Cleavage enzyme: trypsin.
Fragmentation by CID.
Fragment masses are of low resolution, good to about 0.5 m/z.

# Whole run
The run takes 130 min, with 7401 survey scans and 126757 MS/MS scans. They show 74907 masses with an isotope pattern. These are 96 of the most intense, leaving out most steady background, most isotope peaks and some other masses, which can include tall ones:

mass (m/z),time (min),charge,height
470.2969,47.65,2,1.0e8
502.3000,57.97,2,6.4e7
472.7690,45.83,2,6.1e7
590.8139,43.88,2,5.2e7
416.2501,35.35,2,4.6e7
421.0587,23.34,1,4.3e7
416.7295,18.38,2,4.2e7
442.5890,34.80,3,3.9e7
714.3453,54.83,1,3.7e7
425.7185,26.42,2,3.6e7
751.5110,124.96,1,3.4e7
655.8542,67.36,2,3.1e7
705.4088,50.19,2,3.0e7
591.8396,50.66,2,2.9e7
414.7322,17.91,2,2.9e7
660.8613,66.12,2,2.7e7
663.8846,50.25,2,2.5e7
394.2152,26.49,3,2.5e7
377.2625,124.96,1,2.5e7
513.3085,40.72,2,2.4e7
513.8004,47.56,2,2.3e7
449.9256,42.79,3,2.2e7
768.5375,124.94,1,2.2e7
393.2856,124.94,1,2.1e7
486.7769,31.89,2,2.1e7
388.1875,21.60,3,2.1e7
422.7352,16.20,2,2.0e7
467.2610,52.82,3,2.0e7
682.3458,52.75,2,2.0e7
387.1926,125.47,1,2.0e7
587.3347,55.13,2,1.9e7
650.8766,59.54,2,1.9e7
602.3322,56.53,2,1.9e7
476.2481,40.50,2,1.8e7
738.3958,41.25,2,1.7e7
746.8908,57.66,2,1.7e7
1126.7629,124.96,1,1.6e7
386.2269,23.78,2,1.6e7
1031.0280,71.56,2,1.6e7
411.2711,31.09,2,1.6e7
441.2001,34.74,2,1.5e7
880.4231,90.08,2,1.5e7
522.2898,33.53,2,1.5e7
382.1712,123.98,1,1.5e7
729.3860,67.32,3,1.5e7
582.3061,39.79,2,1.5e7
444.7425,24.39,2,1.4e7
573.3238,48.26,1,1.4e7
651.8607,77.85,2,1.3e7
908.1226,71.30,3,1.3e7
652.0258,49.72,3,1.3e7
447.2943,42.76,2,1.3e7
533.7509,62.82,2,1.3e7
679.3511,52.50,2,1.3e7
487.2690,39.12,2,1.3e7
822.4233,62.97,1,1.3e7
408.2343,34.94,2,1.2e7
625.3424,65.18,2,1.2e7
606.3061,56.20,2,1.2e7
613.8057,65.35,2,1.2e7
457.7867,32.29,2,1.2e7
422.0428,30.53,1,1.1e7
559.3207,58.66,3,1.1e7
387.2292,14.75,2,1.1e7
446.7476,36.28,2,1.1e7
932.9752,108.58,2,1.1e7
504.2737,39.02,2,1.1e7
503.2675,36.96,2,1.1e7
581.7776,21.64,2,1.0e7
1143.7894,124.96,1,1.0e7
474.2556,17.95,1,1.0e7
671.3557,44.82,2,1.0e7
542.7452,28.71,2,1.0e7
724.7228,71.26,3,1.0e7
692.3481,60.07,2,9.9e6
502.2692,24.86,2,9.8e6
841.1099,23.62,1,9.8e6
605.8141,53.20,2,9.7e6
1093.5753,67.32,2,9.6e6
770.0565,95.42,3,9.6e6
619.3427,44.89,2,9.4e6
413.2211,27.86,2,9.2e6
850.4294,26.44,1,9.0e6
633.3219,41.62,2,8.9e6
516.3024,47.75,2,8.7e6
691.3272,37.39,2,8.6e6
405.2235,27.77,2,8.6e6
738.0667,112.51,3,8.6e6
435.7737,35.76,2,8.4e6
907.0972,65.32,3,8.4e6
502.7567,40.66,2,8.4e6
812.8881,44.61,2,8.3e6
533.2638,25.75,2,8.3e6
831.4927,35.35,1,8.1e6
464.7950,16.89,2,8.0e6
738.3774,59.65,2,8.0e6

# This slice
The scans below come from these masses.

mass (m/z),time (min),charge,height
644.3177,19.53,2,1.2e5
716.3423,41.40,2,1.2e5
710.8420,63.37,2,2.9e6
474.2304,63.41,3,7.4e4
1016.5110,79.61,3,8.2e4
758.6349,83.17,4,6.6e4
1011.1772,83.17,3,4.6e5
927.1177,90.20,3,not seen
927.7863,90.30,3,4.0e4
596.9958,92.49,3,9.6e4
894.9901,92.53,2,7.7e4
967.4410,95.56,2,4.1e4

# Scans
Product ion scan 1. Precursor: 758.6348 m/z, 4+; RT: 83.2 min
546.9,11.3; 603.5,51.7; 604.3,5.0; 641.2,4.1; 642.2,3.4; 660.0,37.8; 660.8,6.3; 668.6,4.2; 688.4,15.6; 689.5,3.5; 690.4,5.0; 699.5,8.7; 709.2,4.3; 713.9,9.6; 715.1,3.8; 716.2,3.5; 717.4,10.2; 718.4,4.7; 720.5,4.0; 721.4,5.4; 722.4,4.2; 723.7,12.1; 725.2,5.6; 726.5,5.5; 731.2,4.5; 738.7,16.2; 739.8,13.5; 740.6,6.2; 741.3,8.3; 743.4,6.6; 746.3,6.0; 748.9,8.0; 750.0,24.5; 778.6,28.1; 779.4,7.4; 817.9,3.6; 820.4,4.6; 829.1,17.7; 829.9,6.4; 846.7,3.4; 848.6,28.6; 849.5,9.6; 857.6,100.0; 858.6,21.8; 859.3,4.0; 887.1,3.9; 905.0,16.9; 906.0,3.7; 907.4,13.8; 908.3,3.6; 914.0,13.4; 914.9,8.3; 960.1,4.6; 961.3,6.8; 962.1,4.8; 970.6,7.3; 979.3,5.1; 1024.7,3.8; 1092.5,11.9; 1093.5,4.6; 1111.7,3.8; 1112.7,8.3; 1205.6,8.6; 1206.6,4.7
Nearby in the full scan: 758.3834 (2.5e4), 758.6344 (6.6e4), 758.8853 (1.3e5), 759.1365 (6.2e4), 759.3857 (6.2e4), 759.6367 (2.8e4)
Best hit: YMDNDVVAAIILGTGTNAAYVEHANAIPK (90%)
Peak annotations: b10^2 or y16-H2O^3 = 546.9, b11^2 = 603.5, b12^2 = 660.0, y13^2 = 699.5, b14^2 = 738.7, y14^2 = 750.0, y15^2 = 778.6, y16^2 = 829.1, y17-H2O^2 = 848.6, y17^2 = 857.6, y18-H2O^2 = 905.0, y18^2 = 914.0, y19^2 = 970.6, b9 = 979.3, b10 = 1092.5, b10 iso1 = 1093.5, b11 = 1205.6, b11 iso1 = 1206.6

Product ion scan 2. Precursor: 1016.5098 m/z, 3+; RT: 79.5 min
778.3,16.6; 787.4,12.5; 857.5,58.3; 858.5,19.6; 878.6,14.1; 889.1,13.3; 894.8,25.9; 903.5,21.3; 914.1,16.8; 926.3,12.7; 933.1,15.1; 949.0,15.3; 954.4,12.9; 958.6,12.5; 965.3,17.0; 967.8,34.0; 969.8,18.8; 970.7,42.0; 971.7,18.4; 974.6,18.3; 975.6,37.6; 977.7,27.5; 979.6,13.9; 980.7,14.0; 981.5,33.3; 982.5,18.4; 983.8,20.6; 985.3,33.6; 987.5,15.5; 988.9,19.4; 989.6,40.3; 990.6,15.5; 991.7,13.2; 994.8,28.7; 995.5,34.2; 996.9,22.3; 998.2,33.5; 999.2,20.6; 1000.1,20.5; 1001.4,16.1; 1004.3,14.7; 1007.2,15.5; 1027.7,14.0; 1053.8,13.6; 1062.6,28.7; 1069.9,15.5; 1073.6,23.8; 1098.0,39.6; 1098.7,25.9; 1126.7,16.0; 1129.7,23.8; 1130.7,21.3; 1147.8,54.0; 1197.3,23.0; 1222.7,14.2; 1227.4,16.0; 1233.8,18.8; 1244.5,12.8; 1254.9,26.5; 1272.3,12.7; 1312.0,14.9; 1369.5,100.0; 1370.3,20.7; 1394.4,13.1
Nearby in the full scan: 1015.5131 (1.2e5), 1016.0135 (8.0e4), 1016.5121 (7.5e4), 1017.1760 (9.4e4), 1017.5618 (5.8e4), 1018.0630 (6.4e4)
Relative to scan 1, this peptide measures about 16.00 Da heavier. Shared peaks include that scan's y17^2, y18^2 and y19^2. Shifted by that mass: scan 1's b9 to 995.5.
Best hit: YM[Oxidation]DNDVVAAIILGTGTNAAYVEHANAIPK (90%)
Peak annotations: y17^2 = 857.5, y18^2 = 914.1, y19^2 = 970.7, b9 = 995.5, y21^2 = 1062.6, y22^2 = 1098.0, y23^2 = 1147.8, y24^2 = 1197.3, y25^2 = 1254.9, y26^2 = 1312.0, y27^2 = 1369.5

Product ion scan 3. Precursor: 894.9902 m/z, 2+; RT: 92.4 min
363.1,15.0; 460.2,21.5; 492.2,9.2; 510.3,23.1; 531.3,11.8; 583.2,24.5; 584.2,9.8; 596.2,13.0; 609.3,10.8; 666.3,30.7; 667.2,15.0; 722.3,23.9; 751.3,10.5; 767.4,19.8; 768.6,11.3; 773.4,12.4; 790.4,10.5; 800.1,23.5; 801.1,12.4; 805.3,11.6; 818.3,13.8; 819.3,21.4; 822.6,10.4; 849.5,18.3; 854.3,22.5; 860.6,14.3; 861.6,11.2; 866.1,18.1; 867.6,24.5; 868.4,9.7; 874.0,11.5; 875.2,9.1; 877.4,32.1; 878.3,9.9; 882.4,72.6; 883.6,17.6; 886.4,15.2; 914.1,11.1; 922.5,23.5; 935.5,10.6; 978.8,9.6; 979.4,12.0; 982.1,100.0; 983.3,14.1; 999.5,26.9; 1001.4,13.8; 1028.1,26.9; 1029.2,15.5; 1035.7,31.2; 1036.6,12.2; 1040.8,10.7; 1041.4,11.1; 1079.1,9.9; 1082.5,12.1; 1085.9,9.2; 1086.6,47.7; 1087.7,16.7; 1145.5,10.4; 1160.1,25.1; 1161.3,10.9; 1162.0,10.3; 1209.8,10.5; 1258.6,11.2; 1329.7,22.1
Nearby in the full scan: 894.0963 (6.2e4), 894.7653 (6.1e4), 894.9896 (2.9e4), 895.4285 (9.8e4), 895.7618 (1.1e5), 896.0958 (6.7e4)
Best hit: LEYLAAELLELAGNAAK (40%); else LEYLAAEILELAGNAAK (40%)
Peak annotations for the first candidate: y5 = 460.2, y6 = 531.3, y8 = 773.4, b7 = 790.4, y10 = 999.5, b10 = 1145.5, b11 = 1258.6, b12 = 1329.7

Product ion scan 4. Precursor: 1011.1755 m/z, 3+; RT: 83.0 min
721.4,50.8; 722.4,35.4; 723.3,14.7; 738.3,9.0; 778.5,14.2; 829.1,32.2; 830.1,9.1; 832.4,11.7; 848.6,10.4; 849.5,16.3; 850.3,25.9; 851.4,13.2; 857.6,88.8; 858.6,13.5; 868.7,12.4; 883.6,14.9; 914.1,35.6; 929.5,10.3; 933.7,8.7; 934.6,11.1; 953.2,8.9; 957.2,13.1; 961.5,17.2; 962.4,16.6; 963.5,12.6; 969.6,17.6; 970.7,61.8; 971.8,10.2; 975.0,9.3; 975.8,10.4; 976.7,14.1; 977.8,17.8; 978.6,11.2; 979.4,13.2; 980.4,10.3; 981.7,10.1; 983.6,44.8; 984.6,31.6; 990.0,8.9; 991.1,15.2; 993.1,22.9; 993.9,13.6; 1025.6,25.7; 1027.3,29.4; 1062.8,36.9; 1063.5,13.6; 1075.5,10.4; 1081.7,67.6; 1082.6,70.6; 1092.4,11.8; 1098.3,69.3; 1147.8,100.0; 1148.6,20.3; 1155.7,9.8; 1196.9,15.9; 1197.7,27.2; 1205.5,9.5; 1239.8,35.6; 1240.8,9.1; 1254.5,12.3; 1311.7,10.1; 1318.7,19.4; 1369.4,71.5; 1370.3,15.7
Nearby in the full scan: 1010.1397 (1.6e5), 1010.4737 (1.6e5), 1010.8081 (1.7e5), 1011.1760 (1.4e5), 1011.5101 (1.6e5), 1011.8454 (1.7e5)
Same neutral mass as scan 1, at another charge and at about the same time. Recurring here: scan 1's b9, b10, b11, y15^2, y16^2, y17^2, y18^2 and y19^2.
Best hit: YMDNDVVAAIILGTGTNAAYVEHANAIPK (99%)
Peak annotations: b6 = 738.3, y15^2 = 778.5, y16^2 = 829.1, y17^2 = 857.6, y18^2 = 914.1, y19^2 = 970.7, b9 = 979.4, b9 iso1 = 980.4, y20^2 = 1027.3, y21^2 = 1062.8, b10-NH3 = 1075.5, b10 = 1092.4, y22^2 = 1098.3, y23^2 = 1147.8, b11 = 1205.5, y26^2 = 1311.7, b12 = 1318.7, y27^2 = 1369.4

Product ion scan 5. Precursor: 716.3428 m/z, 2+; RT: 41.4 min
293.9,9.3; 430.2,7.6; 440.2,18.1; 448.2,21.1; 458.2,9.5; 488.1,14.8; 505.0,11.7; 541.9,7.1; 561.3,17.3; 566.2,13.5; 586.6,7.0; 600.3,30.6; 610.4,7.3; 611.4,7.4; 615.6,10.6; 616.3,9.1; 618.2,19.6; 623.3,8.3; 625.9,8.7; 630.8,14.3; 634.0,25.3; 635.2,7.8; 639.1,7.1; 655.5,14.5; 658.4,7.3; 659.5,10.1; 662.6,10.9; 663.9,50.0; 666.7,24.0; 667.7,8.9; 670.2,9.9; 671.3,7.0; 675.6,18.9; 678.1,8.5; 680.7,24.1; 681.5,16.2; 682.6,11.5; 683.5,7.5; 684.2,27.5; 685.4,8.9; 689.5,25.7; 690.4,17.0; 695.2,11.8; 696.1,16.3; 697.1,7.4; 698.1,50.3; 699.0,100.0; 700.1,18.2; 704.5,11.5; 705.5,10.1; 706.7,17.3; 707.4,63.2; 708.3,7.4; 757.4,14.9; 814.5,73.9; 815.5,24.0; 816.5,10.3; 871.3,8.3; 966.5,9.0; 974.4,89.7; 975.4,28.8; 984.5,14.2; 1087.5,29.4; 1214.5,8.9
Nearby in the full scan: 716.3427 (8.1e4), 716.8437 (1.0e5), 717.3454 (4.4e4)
Best hit: ADGTLC[Carbamidomethyl]GPVIDDAK (99%)
Peak annotations: b5-H2O = 440.2, y4 = 448.2, b5 = 458.2, y5 = 561.3, b6-H2O = 600.3, b6 = 618.2, y12^2 = 623.3, prec-H2O^2 = 707.4, y7 = 757.4, y8 = 814.5, y8 iso1 = 815.5, b9 = 871.3, b10-H2O = 966.5, y9 = 974.4, y9 iso1 = 975.4, b10 = 984.5, y10 = 1087.5, b12 = 1214.5

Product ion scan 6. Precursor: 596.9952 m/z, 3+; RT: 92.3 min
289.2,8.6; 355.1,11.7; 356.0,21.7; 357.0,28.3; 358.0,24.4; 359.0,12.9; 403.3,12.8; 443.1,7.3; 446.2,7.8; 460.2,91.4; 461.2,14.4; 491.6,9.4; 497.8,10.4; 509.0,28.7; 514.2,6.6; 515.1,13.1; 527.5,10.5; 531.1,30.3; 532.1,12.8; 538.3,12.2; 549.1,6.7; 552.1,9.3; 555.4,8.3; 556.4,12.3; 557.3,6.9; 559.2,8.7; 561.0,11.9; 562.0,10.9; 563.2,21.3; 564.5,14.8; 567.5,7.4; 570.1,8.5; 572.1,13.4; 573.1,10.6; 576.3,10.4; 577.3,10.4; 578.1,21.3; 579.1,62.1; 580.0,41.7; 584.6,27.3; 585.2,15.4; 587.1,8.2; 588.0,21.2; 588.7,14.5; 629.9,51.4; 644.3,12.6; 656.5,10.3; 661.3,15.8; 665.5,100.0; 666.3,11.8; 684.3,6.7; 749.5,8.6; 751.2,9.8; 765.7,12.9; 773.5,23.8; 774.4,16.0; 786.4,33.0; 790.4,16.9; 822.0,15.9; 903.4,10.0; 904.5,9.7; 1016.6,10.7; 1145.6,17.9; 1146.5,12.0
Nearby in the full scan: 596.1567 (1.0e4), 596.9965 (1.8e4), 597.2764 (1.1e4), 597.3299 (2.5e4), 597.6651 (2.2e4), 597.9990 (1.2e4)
Best hit: LEYLAAELLELAGNAAK (50%); else LEYLAAEILELAGNAAK (50%)
Peak annotations for the first candidate: y3 = 289.2, y4 = 403.3, y5 = 460.2, y5 iso1 = 461.2, b9^2 = 509.0, y6-NH3 = 514.2, y6 = 531.1, y6 iso1 = 532.1, b11^2 = 629.9, y7 = 644.3, b12-H2O^2 = 656.5, b6 = 661.3, b12^2 = 665.5, b15^2 = 786.4, b7 = 790.4, b16^2 = 822.0, b8 = 903.4, b9 = 1016.6, b10 = 1145.6, b10 iso1 = 1146.5

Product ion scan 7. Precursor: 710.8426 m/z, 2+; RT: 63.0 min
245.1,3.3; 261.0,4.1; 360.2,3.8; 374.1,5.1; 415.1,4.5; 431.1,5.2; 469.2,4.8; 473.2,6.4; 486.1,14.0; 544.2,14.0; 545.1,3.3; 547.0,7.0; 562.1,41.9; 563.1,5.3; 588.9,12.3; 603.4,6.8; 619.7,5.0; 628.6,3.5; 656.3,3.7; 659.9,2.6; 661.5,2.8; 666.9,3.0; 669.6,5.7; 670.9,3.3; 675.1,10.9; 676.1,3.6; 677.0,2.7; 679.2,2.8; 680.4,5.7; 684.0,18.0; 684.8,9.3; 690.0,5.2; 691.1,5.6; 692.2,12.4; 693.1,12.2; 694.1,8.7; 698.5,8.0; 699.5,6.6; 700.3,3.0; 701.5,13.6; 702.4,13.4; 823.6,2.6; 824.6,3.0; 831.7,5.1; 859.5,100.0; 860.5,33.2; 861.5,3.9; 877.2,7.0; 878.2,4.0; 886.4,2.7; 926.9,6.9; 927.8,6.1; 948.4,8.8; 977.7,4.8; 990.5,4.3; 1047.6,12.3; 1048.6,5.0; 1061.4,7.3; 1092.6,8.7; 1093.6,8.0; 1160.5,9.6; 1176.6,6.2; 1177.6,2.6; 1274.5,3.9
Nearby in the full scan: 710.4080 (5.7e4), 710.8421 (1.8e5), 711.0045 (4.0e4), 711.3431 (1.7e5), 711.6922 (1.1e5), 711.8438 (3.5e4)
Best hit: DEEGMPAFALVNK (99%)
Peak annotations: b2 = 245.1, y2 = 261.0, y3 = 360.2, b3 = 374.1, b4 = 431.1, y4 = 473.2, y5 or b5-H2O = 544.2, b5 = 562.1, b5 iso1 = 563.1, y11^2 = 588.9, prec-H2O^2 = 701.5, y8 = 859.5, y8 iso1 = 860.5, b8 = 877.2, b8 iso1 = 878.2, b9 = 948.4, y9 = 990.5, y10 = 1047.6, y10 iso1 = 1048.6, b10 = 1061.4, b11 = 1160.5, y11 = 1176.6, y11 iso1 = 1177.6, b12 = 1274.5

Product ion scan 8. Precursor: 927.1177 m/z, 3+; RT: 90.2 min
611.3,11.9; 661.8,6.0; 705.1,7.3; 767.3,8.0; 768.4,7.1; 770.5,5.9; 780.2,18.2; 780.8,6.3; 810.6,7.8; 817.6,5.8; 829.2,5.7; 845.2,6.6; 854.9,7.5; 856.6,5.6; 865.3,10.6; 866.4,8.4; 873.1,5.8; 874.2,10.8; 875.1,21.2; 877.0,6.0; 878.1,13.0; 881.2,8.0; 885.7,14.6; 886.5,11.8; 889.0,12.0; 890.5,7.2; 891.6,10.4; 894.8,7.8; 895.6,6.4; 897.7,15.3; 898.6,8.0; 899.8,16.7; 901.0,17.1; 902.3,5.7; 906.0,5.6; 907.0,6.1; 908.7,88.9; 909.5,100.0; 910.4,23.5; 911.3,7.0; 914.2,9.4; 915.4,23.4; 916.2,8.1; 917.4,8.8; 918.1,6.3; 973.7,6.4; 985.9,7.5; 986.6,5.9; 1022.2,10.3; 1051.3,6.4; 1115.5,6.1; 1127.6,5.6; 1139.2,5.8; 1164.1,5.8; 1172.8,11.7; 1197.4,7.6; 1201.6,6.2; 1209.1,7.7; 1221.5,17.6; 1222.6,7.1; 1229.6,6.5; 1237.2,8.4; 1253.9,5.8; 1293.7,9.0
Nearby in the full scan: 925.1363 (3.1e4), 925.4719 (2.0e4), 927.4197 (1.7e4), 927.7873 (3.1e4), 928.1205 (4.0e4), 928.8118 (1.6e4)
Best hit: KLPDEAIFSEVLDTPC[Carbamidomethyl]VQDWFNR (80%)
Peak annotations: y9^2 = 611.3, b7 = 767.3, b14^2 = 780.2, y6 = 865.3, b16^2 = 908.7, b8 = 914.2, b18^2 = 1022.2, b20^2 = 1172.8, y9 = 1221.5, y9 iso1 = 1222.6, b11 = 1229.6, b21-H2O^2 = 1237.2

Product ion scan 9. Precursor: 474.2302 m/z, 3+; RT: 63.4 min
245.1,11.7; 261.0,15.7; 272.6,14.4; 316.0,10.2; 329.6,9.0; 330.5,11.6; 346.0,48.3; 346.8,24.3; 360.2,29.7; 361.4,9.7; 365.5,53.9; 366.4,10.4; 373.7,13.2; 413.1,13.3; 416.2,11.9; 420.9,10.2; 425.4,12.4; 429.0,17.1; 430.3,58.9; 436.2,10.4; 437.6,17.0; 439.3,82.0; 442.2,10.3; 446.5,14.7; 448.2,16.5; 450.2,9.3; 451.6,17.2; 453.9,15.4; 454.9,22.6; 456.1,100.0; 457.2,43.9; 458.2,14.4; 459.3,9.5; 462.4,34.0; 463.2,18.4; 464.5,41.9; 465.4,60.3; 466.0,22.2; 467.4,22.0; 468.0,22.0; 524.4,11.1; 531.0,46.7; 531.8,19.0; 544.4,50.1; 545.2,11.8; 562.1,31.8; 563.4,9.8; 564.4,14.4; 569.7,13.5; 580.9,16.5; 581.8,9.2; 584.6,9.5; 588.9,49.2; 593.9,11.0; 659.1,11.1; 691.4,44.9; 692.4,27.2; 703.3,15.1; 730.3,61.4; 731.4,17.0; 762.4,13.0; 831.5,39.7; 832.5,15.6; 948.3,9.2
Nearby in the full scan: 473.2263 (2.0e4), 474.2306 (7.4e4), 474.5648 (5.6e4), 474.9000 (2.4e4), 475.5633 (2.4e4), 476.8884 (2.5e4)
The same neutral mass as scan 7, in a different charge state and at about the same time. The peaks in common include scan 7's b2, b5, b9, y2, y3 and y11^2.
Best hit: DEEGMPAFALVNK (99%)
Peak annotations: b2 = 245.1, y2 = 261.0, a3 or y6^2 = 346.0, y3 = 360.2, b7^2 = 365.5, y8^2 = 430.3, b8^2 = 439.3, y10^2 = 524.4, y5 = 544.4, y5 iso1 = 545.2, b5 = 562.1, b11^2 = 580.9, y11^2 = 588.9, y6 = 691.4, b7 = 730.3, b7 iso1 = 731.4, y7 = 762.4, b9 = 948.3

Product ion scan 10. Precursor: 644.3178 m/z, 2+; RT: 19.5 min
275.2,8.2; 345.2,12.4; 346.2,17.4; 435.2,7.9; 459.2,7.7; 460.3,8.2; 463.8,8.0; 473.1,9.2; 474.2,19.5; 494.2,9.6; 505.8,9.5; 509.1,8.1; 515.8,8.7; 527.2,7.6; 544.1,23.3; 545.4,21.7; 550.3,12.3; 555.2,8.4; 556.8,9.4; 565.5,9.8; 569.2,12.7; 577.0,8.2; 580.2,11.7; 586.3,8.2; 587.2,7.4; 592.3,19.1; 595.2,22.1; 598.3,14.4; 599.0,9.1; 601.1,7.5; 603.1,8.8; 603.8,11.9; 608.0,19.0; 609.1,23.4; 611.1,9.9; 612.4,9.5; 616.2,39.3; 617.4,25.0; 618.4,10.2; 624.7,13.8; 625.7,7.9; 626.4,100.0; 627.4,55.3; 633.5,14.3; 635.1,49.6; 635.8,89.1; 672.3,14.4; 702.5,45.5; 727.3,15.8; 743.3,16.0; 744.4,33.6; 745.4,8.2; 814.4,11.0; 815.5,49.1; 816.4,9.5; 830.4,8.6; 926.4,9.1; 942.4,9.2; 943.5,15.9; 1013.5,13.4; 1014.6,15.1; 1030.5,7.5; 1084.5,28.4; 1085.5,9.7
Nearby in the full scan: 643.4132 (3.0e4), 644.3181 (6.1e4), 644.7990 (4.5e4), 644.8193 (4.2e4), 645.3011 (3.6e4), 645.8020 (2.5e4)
Best hit: ASDAQAQAAQAAGK (99%)
Peak annotations: y3 = 275.2, b4 = 345.2, y4 = 346.2, b5 = 473.1, y5 = 474.2, b6-NH3 = 527.2, b6 = 544.1, y12^2 = 565.5, y7 = 616.2, prec-H2O^2 = 635.1, b7 = 672.3, b8 = 743.3, y8 = 744.4, y8 iso1 = 745.4, b9 = 814.4, y9 = 815.5, y9 iso1 = 816.4, y10-NH3 = 926.4, b10 = 942.4, y10 = 943.5, b11 = 1013.5, y11 = 1014.6, b12 = 1084.5, b12 iso1 = 1085.5

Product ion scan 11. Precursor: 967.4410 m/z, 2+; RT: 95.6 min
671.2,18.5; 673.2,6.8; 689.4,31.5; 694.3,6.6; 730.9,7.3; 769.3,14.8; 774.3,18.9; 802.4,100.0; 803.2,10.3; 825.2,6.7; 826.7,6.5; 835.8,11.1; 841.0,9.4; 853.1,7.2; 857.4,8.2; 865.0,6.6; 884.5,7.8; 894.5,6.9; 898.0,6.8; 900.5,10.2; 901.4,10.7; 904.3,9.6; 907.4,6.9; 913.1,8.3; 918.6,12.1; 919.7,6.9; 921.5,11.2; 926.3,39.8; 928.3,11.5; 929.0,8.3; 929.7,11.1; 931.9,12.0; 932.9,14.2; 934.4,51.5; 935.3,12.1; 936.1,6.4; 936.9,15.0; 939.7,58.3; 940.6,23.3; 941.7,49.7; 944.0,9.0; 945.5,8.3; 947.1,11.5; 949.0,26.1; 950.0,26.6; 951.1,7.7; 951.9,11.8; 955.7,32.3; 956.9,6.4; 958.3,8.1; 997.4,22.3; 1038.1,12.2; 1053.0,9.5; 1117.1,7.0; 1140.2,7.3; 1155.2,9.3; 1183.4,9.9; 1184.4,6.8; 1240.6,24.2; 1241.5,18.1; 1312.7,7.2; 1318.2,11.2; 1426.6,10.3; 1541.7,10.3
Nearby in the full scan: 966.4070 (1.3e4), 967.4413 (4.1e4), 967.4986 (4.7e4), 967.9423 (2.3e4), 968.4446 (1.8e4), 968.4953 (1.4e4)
Best hit: TYQDWGWDIFQAFEK (90%)
Peak annotations: b5 = 694.3, y6 = 769.3, prec-H2O^2 = 958.3, y8 = 997.4, y9 = 1183.4, y9 iso1 = 1184.4, y10 = 1240.6, y10 iso1 = 1241.5, b10 = 1312.7, y11 = 1426.6, y12 = 1541.7

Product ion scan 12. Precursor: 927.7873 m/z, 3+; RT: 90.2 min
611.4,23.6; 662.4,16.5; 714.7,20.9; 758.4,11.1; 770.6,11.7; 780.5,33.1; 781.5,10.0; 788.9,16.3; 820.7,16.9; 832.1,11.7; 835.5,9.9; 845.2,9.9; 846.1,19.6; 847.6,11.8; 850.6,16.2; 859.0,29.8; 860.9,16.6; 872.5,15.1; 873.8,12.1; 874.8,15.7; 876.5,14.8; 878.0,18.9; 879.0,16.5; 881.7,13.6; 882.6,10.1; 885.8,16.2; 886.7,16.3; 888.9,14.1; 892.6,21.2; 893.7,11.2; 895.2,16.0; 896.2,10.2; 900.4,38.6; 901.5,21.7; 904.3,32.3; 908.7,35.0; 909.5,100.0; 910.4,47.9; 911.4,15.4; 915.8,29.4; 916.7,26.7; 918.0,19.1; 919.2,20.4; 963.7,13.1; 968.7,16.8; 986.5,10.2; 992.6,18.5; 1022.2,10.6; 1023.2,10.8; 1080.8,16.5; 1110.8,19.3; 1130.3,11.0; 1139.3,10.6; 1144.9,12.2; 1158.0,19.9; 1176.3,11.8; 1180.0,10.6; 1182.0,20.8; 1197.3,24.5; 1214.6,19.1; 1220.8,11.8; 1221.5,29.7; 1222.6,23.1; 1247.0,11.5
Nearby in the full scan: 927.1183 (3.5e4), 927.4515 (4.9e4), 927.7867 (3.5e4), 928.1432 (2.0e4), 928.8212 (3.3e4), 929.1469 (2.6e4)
Best hit: unidentified

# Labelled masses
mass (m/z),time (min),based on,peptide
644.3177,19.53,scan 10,ASDAQAQAAQAAGK
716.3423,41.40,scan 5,ADGTLC[Carbamidomethyl]GPVIDDAK
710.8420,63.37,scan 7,DEEGMPAFALVNK
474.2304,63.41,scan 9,DEEGMPAFALVNK
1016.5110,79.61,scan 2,YM[Oxidation]DNDVVAAIILGTGTNAAYVEHANAIPK
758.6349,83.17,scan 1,YMDNDVVAAIILGTGTNAAYVEHANAIPK
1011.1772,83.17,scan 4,YMDNDVVAAIILGTGTNAAYVEHANAIPK
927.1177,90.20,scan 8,KLPDEAIFSEVLDTPC[Carbamidomethyl]VQDWFNR (uncertain)
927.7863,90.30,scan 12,unlabelled
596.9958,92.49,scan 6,LEYLAAELLELAGNAAK (I or L uncertain)
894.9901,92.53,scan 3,LEYLAAELLELAGNAAK (only a guess)
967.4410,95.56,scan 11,TYQDWGWDIFQAFEK